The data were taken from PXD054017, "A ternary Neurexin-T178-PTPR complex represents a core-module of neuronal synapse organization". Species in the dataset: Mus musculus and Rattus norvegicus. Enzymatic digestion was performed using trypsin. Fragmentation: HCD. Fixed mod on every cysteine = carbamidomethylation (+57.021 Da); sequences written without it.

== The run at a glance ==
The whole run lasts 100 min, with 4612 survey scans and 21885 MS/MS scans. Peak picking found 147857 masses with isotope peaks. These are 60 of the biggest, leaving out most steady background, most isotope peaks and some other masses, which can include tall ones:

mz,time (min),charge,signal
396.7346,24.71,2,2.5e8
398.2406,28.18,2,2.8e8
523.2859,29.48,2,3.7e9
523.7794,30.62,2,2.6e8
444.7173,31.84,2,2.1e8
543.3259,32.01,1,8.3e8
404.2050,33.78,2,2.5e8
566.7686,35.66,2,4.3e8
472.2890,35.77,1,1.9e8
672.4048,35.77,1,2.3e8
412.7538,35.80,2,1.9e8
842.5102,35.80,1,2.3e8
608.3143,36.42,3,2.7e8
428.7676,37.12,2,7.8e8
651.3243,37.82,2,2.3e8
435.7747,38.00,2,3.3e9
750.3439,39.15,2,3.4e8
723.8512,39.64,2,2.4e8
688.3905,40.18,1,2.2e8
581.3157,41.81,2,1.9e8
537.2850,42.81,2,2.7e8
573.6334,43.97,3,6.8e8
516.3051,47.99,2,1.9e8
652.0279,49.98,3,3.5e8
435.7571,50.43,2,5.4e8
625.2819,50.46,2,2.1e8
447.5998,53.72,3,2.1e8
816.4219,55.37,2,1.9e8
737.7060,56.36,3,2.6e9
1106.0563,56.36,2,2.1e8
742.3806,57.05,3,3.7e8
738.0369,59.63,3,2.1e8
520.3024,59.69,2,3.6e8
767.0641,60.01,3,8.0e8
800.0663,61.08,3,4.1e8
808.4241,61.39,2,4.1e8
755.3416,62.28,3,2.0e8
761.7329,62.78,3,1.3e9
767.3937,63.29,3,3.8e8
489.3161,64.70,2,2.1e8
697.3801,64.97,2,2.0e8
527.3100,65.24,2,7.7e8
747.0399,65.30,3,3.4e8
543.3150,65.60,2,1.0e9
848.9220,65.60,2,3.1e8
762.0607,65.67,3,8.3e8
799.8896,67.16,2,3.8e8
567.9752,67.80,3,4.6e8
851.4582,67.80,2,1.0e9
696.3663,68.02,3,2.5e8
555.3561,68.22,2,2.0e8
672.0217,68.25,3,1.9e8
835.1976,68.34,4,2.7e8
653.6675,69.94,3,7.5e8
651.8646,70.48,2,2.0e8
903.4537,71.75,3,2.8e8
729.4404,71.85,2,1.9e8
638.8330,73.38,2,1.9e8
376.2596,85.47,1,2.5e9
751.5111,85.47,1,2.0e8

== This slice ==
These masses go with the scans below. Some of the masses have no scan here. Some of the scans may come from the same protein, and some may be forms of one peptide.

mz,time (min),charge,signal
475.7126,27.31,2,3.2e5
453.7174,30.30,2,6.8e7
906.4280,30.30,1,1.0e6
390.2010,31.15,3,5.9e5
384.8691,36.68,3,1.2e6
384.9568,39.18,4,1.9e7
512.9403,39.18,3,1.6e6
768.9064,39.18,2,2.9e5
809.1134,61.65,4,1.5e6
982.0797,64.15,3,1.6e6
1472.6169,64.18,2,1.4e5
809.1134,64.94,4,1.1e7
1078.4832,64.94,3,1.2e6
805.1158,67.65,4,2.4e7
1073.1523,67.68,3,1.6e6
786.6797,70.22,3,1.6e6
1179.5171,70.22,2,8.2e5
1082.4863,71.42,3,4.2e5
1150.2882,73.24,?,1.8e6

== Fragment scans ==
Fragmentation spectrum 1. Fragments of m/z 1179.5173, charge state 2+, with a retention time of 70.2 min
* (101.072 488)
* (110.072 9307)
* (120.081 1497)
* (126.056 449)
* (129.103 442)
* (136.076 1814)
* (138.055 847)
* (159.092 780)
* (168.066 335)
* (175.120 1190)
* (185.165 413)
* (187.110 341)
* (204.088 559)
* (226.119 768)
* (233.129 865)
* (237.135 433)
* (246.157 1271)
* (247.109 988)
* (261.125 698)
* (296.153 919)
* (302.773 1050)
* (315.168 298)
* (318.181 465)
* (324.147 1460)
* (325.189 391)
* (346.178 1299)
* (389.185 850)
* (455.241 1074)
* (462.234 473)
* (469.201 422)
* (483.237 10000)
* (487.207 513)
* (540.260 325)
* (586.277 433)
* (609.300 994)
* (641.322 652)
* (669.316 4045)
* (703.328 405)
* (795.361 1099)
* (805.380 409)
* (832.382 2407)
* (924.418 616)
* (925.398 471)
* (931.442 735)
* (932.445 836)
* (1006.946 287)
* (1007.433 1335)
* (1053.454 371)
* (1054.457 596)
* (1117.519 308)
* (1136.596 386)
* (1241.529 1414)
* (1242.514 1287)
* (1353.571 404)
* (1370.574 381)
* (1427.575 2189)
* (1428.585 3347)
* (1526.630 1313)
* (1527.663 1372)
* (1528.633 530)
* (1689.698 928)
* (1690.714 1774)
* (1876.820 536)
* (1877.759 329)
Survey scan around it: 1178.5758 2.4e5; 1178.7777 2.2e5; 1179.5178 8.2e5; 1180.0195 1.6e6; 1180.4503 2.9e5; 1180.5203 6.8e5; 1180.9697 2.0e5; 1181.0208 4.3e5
Annotated peaks:
175.120	y(1)
246.157	y(2)
462.234	y(4)
609.300	y(5)
795.361	y(7)
924.418	y(8)
1053.454	y(9)
1241.529	y(11)
1370.574	y(12)
1427.575	y(13)
1526.630	y(14)
1689.698	y(15)
1006.946	y(17)(2+)
247.109	b(2)
346.178	b(3)
483.237	b(4)
669.316	b(5)
832.382	b(6)
931.442	b(7)
1117.519	b(9)
318.181	a(3)
455.241	a(4)
641.322	a(5)
237.135	internal VH
296.153	internal HW-28
324.147	internal HW
487.207	internal HWY
586.277	internal VHWY
110.072	H immonium
120.081	F immonium
136.076	Y immonium
159.092	W immonium
932.445	b(7) M+1
1428.585	y(13) M+1
1690.714	y(15) M+1
Top hit: (+27.99)-AFVHWYVGEGMEEGEFSEAR (very likely, 85%)
From: Tubulin alpha-1A chain (Tuba1a, P68369, Mus musculus) (or a close relative)

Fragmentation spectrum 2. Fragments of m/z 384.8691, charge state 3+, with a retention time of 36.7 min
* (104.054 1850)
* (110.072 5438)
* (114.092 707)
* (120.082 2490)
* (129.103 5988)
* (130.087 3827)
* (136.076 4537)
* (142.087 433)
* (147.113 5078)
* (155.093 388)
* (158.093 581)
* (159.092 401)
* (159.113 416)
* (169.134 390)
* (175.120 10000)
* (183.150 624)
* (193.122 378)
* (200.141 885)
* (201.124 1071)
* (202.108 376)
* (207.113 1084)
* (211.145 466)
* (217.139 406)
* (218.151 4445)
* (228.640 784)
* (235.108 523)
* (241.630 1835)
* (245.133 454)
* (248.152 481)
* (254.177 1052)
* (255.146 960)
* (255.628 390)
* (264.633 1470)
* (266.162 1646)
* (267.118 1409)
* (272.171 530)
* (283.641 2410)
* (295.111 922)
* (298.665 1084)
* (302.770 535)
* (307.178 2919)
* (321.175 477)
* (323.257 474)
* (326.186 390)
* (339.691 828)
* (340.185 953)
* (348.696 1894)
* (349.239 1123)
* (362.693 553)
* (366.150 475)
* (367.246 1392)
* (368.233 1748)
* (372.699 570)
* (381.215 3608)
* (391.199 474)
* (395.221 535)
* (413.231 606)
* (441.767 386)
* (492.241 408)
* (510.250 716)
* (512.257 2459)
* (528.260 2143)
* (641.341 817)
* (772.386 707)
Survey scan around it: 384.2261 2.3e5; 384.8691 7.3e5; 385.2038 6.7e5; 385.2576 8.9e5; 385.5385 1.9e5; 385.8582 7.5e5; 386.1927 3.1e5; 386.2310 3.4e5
Annotated peaks:
147.113	y(1)
218.151	y(2)
381.215	y(3)
512.257	y(4)
266.162	b(2)
413.231	b(3)
528.260	b(4)
264.633	b(4)(2+)
641.341	b(5)
321.175	b(5)(2+)
772.386	b(6)
129.103	y(1)-18
130.087	y(1)-17
200.141	y(2)-18
201.124	y(2)-17
248.152	b(2)-18
395.221	b(3)-18
510.250	b(4)-18
255.628	b(4)-18(2+)
207.113	internal YA-28
217.139	internal LM-28
235.108	internal YA
245.133	internal LM
267.118	internal MY-28
295.111	internal MY
366.150	internal MYA
391.199	internal KFD
104.054	M immonium
110.072	H immonium
120.082	F immonium
136.076	Y immonium
Top hit: HKFDLMYAK (near certain, 99%)
From: Tubulin alpha-1A chain (Tuba1a, P68369, Mus musculus) (or a close relative)

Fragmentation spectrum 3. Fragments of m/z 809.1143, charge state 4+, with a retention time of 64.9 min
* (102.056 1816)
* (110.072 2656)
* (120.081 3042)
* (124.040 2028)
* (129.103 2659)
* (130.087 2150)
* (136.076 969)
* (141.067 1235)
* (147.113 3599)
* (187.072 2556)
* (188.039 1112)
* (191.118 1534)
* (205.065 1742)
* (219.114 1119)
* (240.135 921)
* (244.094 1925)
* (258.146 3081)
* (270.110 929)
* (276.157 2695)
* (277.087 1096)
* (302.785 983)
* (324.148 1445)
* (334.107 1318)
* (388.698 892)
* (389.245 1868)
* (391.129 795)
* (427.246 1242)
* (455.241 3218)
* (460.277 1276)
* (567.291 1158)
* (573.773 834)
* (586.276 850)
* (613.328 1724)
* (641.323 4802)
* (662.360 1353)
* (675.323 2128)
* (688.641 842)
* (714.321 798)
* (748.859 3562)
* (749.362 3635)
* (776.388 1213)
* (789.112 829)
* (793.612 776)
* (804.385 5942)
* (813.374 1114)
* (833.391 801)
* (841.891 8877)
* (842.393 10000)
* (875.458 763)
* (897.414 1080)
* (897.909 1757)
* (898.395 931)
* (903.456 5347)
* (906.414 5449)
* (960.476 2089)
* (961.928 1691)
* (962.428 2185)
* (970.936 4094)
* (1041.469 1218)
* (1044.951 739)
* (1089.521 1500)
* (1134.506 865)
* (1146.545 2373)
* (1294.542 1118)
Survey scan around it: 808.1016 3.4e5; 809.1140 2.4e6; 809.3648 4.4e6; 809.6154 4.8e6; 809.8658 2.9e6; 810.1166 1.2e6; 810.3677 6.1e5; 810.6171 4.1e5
Annotated peaks:
147.113	y(1)
276.157	y(2)
389.245	y(3)
460.277	y(4)
662.360	y(6)
567.291	y(10)(2+)
675.323	y(12)(2+)
748.859	y(13)(2+)
813.374	y(14)(2+)
841.891	y(15)(2+)
970.936	y(17)(2+)
219.114	b(2)
455.241	b(4)
641.323	b(5)
804.385	b(6)
903.456	b(7)
960.476	b(8)
1089.521	b(9)
1146.545	b(10)
573.773	b(10)(2+)
129.103	y(1)-18
130.087	y(1)-17
258.146	y(2)-18
897.414	y(16)-18(2+)
897.909	y(16)-17(2+)
961.928	y(17)-18(2+)
962.428	y(17)-17(2+)
191.118	a(2)
427.246	a(4)
613.328	a(5)
776.388	a(6)
875.458	a(7)
187.072	internal GE
205.065	internal GM(+15.99)
244.094	internal GEG
277.087	internal M(+15.99)E
324.148	internal HW
334.107	internal EGM(+15.99)
391.129	internal GEGM(+15.99)
586.276	internal VHWY
102.056	E immonium
110.072	H immonium
120.081	F immonium
136.076	Y immonium
749.362	y(13)(2+) M+1
842.393	y(15)(2+) M+1
Top hit: AFVHWYVGEGM(+15.99)EEGEFSEAREDMAALEK (near certain, 99%)
From: Tubulin alpha-1A chain (Tuba1a, P68369, Mus musculus) (or a close relative)

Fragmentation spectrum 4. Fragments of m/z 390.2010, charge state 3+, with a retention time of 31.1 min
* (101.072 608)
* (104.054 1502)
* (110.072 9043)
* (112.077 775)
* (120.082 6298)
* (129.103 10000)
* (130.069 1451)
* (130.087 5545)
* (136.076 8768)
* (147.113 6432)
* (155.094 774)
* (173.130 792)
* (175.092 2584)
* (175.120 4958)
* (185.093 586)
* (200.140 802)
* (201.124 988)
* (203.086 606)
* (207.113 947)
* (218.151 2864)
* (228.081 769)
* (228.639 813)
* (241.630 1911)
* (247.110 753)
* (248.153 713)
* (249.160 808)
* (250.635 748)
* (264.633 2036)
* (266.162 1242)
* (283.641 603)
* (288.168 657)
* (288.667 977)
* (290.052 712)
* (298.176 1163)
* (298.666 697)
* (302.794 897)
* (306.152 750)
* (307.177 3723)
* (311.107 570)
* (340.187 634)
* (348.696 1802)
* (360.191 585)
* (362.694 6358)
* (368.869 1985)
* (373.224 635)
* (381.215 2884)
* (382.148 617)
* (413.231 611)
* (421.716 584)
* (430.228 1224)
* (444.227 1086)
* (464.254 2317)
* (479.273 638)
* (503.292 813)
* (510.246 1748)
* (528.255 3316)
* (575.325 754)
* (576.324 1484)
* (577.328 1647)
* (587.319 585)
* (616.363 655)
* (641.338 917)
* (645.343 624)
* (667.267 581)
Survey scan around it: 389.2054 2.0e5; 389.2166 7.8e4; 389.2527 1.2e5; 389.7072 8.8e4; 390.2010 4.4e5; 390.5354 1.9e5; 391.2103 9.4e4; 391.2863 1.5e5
Compared with scan 2, this peptide measures about 16.00 Da heavier. Recurring here: scan 2's b(2), b(3), b(4), b(4)(2+), b(5), y(1), y(2) and y(3).
Annotated peaks:
147.113	y(1)
218.151	y(2)
381.215	y(3)
266.162	b(2)
413.231	b(3)
528.255	b(4)
264.633	b(4)(2+)
641.338	b(5)
129.103	y(1)-18
130.087	y(1)-17
200.140	y(2)-18
201.124	y(2)-17
464.254	y(4)-64
248.153	b(2)-18
510.246	b(4)-18
368.869	parent-64(3+)
311.107	internal M(+15.99)Y
104.054	M immonium
110.072	H immonium
120.082	F immonium
136.076	Y immonium
Top hit: HKFDLM(+15.99)YAK (near certain, 99%)
From: Tubulin alpha-1A chain (Tuba1a, P68369, Mus musculus) (or a close relative)

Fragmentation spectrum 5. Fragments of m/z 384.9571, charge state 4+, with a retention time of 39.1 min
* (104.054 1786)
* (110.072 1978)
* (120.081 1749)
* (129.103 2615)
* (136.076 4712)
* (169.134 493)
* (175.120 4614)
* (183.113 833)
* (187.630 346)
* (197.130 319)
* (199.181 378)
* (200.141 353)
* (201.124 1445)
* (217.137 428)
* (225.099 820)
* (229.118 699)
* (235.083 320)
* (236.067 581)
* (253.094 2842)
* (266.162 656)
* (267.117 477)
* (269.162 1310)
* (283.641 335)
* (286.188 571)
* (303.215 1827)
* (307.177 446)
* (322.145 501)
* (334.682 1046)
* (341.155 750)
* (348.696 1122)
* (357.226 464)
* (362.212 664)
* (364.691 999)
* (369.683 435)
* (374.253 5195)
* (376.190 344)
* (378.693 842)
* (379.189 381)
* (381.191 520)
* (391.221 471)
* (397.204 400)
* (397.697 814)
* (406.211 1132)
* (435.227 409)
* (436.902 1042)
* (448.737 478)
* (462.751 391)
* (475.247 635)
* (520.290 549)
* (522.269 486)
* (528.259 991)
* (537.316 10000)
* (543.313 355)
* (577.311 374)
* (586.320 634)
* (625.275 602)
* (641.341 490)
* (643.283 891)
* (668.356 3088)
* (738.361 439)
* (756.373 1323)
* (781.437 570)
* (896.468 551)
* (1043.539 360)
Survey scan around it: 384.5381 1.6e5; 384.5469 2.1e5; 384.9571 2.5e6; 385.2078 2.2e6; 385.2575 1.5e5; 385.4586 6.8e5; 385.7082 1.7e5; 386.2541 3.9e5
Annotated peaks:
175.120	y(1)
303.215	y(2)
374.253	y(3)
187.630	y(3)(2+)
537.316	y(4)
269.162	y(4)(2+)
668.356	y(5)
334.682	y(5)(2+)
781.437	y(6)
391.221	y(6)(2+)
896.468	y(7)
448.737	y(7)(2+)
1043.539	y(8)
522.269	y(8)(2+)
586.320	y(9)(2+)
436.902	y(10)(3+)
475.247	y(11)(3+)
229.118	b(2)
641.341	b(5)
756.373	b(6)
378.693	b(6)(2+)
435.227	b(7)(2+)
286.188	y(2)-17
357.226	y(3)-17
520.290	y(4)-17
577.311	y(9)-18(2+)
738.361	b(6)-18
369.683	b(6)-18(2+)
201.124	a(2)
200.141	internal AK
225.099	internal DH-28
253.094	internal DH
266.162	internal HK
376.190	internal FDL
381.191	internal DHK
528.259	internal DHKF
104.054	M immonium
110.072	H immonium
120.081	F immonium
136.076	Y immonium
Top hit: LDHKFDLMYAKR (near certain, 99%)
From: Tubulin alpha-1A chain (Tuba1a, P68369, Mus musculus) (or a close relative)

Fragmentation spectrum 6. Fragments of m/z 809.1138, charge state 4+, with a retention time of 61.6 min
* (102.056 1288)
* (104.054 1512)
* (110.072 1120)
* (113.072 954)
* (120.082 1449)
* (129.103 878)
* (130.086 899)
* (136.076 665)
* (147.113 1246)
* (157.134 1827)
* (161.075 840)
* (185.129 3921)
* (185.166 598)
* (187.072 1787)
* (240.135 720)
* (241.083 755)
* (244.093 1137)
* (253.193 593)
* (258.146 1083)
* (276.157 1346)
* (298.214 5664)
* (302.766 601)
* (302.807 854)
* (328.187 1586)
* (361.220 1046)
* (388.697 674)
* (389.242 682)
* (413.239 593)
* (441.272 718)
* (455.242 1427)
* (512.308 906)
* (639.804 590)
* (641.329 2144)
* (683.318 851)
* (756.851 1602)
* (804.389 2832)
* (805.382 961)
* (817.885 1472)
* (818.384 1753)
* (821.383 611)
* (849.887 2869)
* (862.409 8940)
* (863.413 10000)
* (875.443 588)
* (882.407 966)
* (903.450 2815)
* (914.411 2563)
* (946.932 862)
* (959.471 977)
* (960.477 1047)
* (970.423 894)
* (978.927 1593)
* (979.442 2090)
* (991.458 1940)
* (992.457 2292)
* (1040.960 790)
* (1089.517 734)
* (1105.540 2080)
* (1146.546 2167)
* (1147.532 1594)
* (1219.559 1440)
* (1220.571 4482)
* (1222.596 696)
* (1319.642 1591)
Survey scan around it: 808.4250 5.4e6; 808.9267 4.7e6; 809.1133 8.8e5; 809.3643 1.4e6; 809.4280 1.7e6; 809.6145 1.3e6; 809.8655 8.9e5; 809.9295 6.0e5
Same precursor as scan 3, but 3 min earlier. A modification may sit on another residue here, which would move the fragments between the two sites. Shared peaks include scan 3's b(6), b(7), b(8), b(9), b(10), y(1), y(2) and y(3).
Annotated peaks:
147.113	y(1)
276.157	y(2)
389.242	y(3)
639.804	y(11)(2+)
683.318	y(12)(2+)
756.851	y(13)(2+)
821.383	y(14)(2+)
849.887	y(15)(2+)
914.411	y(16)(2+)
978.927	y(17)(2+)
455.242	b(4)
641.329	b(5)
804.389	b(6)
903.450	b(7)
960.477	b(8)
1089.517	b(9)
1146.546	b(10)
129.103	y(1)-18
130.086	y(1)-17
258.146	y(2)-18
817.885	y(15)-64(2+)
882.407	y(16)-64(2+)
946.932	y(17)-64(2+)
970.423	y(17)-17(2+)
244.093	internal GEG
102.056	E immonium
104.054	M immonium
110.072	H immonium
120.082	F immonium
136.076	Y immonium
818.384	y(15)-64(2+) M+1
Top hit: AFVHWYVGEGMEEGEFSEAREDM(+15.99)AALEK (near certain, 99%)
From: Tubulin alpha-1A chain (Tuba1a, P68369, Mus musculus) (or a close relative)
Likely interfering peptide: AILVDLEPGTMDSVR/2 at m/z 808.43, with b(2) 185.129, b(3) 298.214, y(3) 361.220, b(5) 512.308, y(8) 862.409, y(9) 991.458, y(11) 1219.559

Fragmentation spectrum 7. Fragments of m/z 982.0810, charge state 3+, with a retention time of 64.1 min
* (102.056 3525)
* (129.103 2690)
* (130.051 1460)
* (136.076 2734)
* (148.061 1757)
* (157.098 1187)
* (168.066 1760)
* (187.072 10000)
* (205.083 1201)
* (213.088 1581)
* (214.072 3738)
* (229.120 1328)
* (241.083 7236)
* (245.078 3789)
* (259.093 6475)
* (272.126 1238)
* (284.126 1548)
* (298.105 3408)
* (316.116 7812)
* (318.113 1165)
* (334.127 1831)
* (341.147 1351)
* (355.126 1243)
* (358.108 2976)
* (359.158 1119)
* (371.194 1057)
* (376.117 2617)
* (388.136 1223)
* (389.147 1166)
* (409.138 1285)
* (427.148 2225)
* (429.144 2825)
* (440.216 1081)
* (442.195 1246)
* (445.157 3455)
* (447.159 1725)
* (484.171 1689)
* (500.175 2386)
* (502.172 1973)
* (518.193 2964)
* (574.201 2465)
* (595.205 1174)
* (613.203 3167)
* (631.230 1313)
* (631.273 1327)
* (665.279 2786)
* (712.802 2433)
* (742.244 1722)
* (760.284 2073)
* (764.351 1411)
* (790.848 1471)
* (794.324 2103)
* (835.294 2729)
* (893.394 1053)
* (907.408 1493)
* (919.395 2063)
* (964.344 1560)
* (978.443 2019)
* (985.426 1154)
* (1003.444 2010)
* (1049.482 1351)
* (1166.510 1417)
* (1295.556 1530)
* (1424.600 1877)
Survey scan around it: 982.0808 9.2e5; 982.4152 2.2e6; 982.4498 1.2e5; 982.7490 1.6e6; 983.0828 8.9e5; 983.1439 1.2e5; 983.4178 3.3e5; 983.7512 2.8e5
Annotated peaks:
148.061	y(1)
205.083	y(2)
334.127	y(3)
835.294	y(8)
964.344	y(9)
245.078	b(2)
376.117	b(3)
447.159	b(4)
518.193	b(5)
631.273	b(6)
1003.444	b(9)
1166.510	b(10)
1295.556	b(11)
1424.600	b(12)
712.802	b(12)(2+)
790.848	b(14)(2+)
130.051	y(1)-18
187.072	y(2)-18
316.116	y(3)-18
445.157	y(4)-18
574.201	y(5)-18
631.230	y(6)-18
358.108	b(3)-18
429.144	b(4)-18
985.426	b(9)-18
102.056	a(1)
129.103	internal VG-28
157.098	internal VG
229.120	internal EV
241.083	internal EE-18
259.093	internal EE
272.126	internal GVD
318.113	internal DMA
359.158	internal GVDS
371.194	internal VGVD
388.136	internal EEE
136.076	Y immonium
Top hit: EDMAALEKDYEEVGVDSVEGEGEEEGE (near certain, 99%)
From: Tubulin alpha-1A chain (Tuba1a, P68369, Mus musculus) (or a close relative)

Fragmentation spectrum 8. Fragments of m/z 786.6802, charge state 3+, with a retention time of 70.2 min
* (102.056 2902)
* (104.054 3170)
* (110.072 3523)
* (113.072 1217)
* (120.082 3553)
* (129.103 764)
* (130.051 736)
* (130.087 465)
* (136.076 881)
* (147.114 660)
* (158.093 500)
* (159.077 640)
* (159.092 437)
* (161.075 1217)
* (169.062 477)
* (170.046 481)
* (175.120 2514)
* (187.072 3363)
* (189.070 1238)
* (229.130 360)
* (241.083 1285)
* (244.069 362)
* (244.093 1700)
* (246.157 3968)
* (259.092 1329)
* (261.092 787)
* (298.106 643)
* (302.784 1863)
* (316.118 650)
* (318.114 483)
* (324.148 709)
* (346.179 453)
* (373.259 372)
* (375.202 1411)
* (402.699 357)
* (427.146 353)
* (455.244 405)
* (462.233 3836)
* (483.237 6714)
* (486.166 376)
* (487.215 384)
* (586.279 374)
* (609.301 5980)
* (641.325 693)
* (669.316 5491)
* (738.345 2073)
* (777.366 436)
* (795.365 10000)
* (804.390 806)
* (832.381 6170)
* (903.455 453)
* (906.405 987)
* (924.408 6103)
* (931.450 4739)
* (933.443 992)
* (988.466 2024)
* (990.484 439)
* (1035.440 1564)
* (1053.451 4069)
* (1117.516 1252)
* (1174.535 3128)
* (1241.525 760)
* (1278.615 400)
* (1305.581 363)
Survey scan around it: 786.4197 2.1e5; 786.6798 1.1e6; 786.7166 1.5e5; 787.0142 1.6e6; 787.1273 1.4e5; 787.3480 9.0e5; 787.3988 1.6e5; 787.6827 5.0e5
Same neutral mass as scan 1, in a different charge state and at about the same time. The peaks in common include scan 1's y(1), y(2), y(4), y(5), y(7), y(8), y(9) and y(11).
Annotated peaks:
175.120	y(1)
246.157	y(2)
375.202	y(3)
462.233	y(4)
609.301	y(5)
738.345	y(6)
795.365	y(7)
924.408	y(8)
1053.451	y(9)
1241.525	y(11)
346.179	b(3)
483.237	b(4)
669.316	b(5)
832.381	b(6)
931.450	b(7)
988.466	b(8)
1117.516	b(9)
1174.535	b(10)
1305.581	b(11)
158.093	y(1)-17
229.130	y(2)-17
906.405	y(8)-18
1035.440	y(9)-18
455.244	a(4)
641.325	a(5)
804.390	a(6)
903.455	a(7)
159.077	internal GE-28
161.075	internal GM-28
169.062	internal GE-18
187.072	internal GE
189.070	internal GM
241.083	internal EE-18
244.093	internal GEG
259.092	internal EE
261.092	internal ME
298.106	internal EEG-18
316.118	internal EEG
318.114	internal EGM
324.148	internal HW
586.279	internal VHWY
102.056	E immonium
104.054	M immonium
110.072	H immonium
120.082	F immonium
136.076	Y immonium
159.092	W immonium
Top hit: (+27.99)-AFVHWYVGEGMEEGEFSEAR (likely, 80%)
From: Tubulin alpha-1A chain (Tuba1a, P68369, Mus musculus) (or a close relative), if the peptide is right

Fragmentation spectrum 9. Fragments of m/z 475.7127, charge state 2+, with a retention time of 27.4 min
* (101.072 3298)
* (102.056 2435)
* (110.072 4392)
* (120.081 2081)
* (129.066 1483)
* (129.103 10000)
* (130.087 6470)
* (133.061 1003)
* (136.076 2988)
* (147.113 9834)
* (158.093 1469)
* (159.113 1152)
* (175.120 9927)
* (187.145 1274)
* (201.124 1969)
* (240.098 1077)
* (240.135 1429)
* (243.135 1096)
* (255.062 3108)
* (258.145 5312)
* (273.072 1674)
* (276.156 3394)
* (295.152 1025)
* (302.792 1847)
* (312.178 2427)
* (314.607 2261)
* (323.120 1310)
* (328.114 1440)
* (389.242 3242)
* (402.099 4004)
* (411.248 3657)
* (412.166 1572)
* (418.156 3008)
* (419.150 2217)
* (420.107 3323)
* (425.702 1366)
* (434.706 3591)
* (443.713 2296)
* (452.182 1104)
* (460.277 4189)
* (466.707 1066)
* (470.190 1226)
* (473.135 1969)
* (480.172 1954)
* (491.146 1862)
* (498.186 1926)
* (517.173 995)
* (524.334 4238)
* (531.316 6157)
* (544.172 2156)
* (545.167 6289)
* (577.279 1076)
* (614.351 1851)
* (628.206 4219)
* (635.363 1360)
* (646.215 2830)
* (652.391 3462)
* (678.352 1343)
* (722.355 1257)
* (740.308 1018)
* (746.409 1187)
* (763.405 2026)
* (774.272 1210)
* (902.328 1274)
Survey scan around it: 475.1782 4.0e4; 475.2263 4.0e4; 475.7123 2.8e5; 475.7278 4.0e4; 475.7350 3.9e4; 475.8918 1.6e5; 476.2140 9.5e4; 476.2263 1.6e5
Compared with scan 6, this peptide measures about 2283.02 Da lighter. The peaks in common include scan 6's y(1), y(2) and y(3).
Annotated peaks:
147.113	y(1)
276.156	y(2)
389.242	y(3)
460.277	y(4)
531.316	y(5)
678.352	y(6)
273.072	b(2)
420.107	b(3)
491.146	b(4)
129.103	y(1)-18
130.087	y(1)-17
258.145	y(2)-18
614.351	y(6)-64
255.062	b(2)-18
402.099	b(3)-18
473.135	b(4)-18
498.186	b(5)-64
544.172	b(5)-18
740.308	b(7)-64
443.713	parent-64(2+)
466.707	parent-18(2+)
102.056	E immonium
Top hit: (+27.99)-EDM(+15.99)AALEK (likely, 70%)
From: Tubulin alpha-1A chain (Tuba1a, P68369, Mus musculus) (or a close relative), if the peptide is right

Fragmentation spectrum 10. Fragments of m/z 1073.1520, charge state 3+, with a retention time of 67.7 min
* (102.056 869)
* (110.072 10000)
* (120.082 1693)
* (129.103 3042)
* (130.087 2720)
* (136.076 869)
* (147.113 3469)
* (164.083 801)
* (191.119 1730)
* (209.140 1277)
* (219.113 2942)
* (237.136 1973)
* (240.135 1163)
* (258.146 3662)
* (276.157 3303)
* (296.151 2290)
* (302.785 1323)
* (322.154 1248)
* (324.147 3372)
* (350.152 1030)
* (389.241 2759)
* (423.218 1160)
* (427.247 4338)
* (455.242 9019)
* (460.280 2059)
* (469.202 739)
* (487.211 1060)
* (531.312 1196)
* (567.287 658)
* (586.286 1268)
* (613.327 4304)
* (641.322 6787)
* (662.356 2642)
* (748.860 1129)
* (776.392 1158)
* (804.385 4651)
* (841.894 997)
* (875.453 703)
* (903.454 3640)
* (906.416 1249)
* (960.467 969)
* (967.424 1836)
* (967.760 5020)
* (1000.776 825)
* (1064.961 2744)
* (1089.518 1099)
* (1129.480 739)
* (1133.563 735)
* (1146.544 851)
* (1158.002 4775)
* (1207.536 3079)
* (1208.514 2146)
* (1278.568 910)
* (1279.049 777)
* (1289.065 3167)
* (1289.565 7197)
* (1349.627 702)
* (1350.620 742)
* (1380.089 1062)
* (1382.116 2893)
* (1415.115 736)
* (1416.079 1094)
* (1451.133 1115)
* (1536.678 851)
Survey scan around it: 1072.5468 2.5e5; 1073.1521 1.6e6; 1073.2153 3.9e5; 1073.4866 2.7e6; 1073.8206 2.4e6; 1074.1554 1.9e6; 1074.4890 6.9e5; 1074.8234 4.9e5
Against scan 6, this peptide measures about 15.99 Da lighter. The peaks in common include that scan's b(6), b(7), b(8), b(9), b(10), y(1), y(2) and y(3). Moved by the same mass, divided by the ion's charge: that scan's y(13)(2+) to 748.860, y(15)(2+) to 841.894.
Annotated peaks:
147.113	y(1)
276.157	y(2)
389.241	y(3)
460.280	y(4)
531.312	y(5)
662.356	y(6)
906.416	y(8)
1133.563	y(10)
567.287	y(10)(2+)
1349.627	y(12)
748.860	y(13)(2+)
841.894	y(15)(2+)
1064.961	y(19)(2+)
1129.480	y(20)(2+)
1158.002	y(21)(2+)
1207.536	y(22)(2+)
1289.065	y(23)(2+)
1382.116	y(24)(2+)
967.424	y(25)(3+)
219.113	b(2)
455.242	b(4)
641.322	b(5)
804.385	b(6)
903.454	b(7)
960.467	b(8)
1089.518	b(9)
1146.544	b(10)
1415.115	b(25)(2+)
129.103	y(1)-18
130.087	y(1)-17
258.146	y(2)-18
191.119	a(2)
427.247	a(4)
613.327	a(5)
776.392	a(6)
875.453	a(7)
209.140	internal VH-28
237.136	internal VH
296.151	internal HW-28
322.154	internal WY-28
324.147	internal HW
350.152	internal WY
423.218	internal VHW
487.211	internal HWY
102.056	E immonium
110.072	H immonium
120.082	F immonium
136.076	Y immonium
967.760	y(25)(3+) M+1
1289.565	y(23)(2+) M+1
1350.620	y(12) M+1
Top hit: AFVHWYVGEGMEEGEFSEAREDMAALEK (near certain, 99%)
From: Tubulin alpha-1A chain (Tuba1a, P68369, Mus musculus) (or a close relative)

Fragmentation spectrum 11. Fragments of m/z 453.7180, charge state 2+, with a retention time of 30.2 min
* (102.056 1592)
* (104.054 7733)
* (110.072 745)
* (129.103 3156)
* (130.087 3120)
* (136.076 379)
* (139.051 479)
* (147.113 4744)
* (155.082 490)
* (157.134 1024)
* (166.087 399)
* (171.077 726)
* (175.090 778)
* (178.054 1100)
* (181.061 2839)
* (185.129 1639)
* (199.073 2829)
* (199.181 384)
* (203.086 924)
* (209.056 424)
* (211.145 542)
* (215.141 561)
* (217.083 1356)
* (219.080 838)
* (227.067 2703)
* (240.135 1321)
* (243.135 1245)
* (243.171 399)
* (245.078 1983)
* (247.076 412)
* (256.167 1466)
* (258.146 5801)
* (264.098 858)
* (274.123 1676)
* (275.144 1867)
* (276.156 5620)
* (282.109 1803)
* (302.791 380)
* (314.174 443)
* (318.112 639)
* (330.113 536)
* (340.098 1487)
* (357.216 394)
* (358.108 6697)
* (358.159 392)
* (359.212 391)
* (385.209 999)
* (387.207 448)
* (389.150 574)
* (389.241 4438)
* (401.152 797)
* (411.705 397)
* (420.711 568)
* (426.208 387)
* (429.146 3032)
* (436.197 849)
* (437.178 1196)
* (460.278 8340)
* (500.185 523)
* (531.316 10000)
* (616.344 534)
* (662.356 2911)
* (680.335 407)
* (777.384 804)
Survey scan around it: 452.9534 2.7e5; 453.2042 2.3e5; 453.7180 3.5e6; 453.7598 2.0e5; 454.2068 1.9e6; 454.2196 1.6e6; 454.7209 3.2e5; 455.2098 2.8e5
Against scan 10, this peptide measures about 2311.01 Da lighter. Shared peaks include that scan's y(1), y(2), y(3), y(4), y(5) and y(6).
Annotated peaks:
147.113	y(1)
276.156	y(2)
389.241	y(3)
460.278	y(4)
531.316	y(5)
662.356	y(6)
777.384	y(7)
245.078	b(2)
129.103	y(1)-18
130.087	y(1)-17
258.146	y(2)-18
227.067	b(2)-18
358.108	b(3)-18
429.146	b(4)-18
500.185	b(5)-18
102.056	a(1)
217.083	a(2)
157.134	internal AL-28
175.090	internal MA-28
185.129	internal AL
203.086	internal MA
215.141	internal LE-28
219.080	internal DM-28
243.135	internal LE
247.076	internal DM
256.167	internal AAL
274.123	internal MAA
314.174	internal ALE
318.112	internal DMA
385.209	internal AALE
387.207	internal MAAL
389.150	internal DMAA
104.054	M immonium
Top hit: EDMAALEK (near certain, 99%)
From: Tubulin alpha-1A chain (Tuba1a, P68369, Mus musculus) (or a close relative)

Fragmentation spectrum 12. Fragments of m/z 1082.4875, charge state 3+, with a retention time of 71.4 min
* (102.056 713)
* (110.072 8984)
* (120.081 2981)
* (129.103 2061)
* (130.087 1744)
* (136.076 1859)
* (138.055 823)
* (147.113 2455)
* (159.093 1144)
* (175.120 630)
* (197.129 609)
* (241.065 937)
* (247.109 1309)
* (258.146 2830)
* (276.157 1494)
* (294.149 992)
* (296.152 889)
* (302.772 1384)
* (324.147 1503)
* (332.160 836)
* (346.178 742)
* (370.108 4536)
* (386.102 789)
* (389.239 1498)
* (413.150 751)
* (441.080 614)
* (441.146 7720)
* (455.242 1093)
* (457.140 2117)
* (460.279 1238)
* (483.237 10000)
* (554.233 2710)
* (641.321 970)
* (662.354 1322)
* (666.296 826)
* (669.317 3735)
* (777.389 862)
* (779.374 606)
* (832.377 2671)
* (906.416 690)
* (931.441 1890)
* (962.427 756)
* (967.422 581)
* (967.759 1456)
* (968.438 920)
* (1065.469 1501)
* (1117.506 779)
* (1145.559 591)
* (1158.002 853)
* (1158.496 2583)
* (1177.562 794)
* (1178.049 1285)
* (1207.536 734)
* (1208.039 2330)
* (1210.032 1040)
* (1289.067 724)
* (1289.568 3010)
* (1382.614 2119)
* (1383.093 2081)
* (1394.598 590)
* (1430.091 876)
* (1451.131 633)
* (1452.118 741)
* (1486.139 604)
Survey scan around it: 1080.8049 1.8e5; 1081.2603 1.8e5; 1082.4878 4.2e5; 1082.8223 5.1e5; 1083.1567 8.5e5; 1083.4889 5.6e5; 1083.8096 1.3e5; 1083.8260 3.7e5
Compared with scan 10, the neutral mass is about 28.01 Da heavier. The peaks in common include scan 10's y(3), y(4), y(6), y(8), y(21)(2+), y(22)(2+), y(23)(2+) and y(25)(3+). Moved by the same mass: scan 10's b(4) to 483.237, b(5) to 669.317, b(6) to 832.377, b(7) to 931.441, b(9) to 1117.506.
Annotated peaks:
147.113	y(1)
276.157	y(2)
389.239	y(3)
460.279	y(4)
662.354	y(6)
777.389	y(7)
906.416	y(8)
1158.002	y(21)(2+)
1207.536	y(22)(2+)
1289.067	y(23)(2+)
967.422	y(25)(3+)
247.109	b(2)
346.178	b(3)
483.237	b(4)
669.317	b(5)
832.377	b(6)
931.441	b(7)
1117.506	b(9)
129.103	y(1)-18
130.087	y(1)-17
258.146	y(2)-18
962.427	y(17)-17(2+)
455.242	a(4)
641.321	a(5)
296.152	internal HW-28
324.147	internal HW
102.056	E immonium
110.072	H immonium
120.081	F immonium
136.076	Y immonium
159.093	W immonium
967.759	y(25)(3+) M+1
Top hit: (+27.99)-AFVHWYVGEGMEEGEFSEAREDMAALEK (very likely, 85%)
From: Tubulin alpha-1A chain (Tuba1a, P68369, Mus musculus) (or a close relative)

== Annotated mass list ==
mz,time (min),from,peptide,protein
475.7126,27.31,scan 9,(+27.99)-EDM(+15.99)AALEK (uncertain),"Tuba1a (or a close relative), if the peptide is right"
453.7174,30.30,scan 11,EDMAALEK,Tuba1a (or a close relative)
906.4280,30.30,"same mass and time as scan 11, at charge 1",EDMAALEK,Tuba1a (or a close relative)
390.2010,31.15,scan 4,HKFDLM(+15.99)YAK,Tuba1a (or a close relative)
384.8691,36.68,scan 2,HKFDLMYAK,Tuba1a (or a close relative)
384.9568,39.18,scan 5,LDHKFDLMYAKR,Tuba1a (or a close relative)
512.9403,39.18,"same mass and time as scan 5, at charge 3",LDHKFDLMYAKR,Tuba1a (or a close relative)
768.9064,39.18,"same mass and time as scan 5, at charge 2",LDHKFDLMYAKR,Tuba1a (or a close relative)
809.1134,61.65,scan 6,AFVHWYVGEGMEEGEFSEAREDM(+15.99)AALEK,Tuba1a (or a close relative)
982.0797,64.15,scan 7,EDMAALEKDYEEVGVDSVEGEGEEEGE,Tuba1a (or a close relative)
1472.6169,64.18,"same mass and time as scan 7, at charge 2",EDMAALEKDYEEVGVDSVEGEGEEEGE,Tuba1a (or a close relative)
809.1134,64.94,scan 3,AFVHWYVGEGM(+15.99)EEGEFSEAREDMAALEK,Tuba1a (or a close relative)
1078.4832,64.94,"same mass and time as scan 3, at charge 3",AFVHWYVGEGM(+15.99)EEGEFSEAREDMAALEK,Tuba1a (or a close relative)
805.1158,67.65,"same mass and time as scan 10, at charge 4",AFVHWYVGEGMEEGEFSEAREDMAALEK,Tuba1a (or a close relative)
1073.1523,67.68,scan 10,AFVHWYVGEGMEEGEFSEAREDMAALEK,Tuba1a (or a close relative)
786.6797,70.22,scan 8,(+27.99)-AFVHWYVGEGMEEGEFSEAR (uncertain),"Tuba1a (or a close relative), if the peptide is right"
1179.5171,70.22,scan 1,(+27.99)-AFVHWYVGEGMEEGEFSEAR,Tuba1a (or a close relative)
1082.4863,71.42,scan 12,(+27.99)-AFVHWYVGEGMEEGEFSEAREDMAALEK,Tuba1a (or a close relative)
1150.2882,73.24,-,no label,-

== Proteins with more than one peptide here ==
- Scans 1, 2, 3, 4, 5, 6, 7, 10, 11 and 12: 6 peptides of Tubulin alpha-1A chain (Tuba1a, P68369, Mus musculus). These scans cover residues 391-449 of its 451 residues. Each could also come from a close relative. Scans 8 and 9 may belong here too.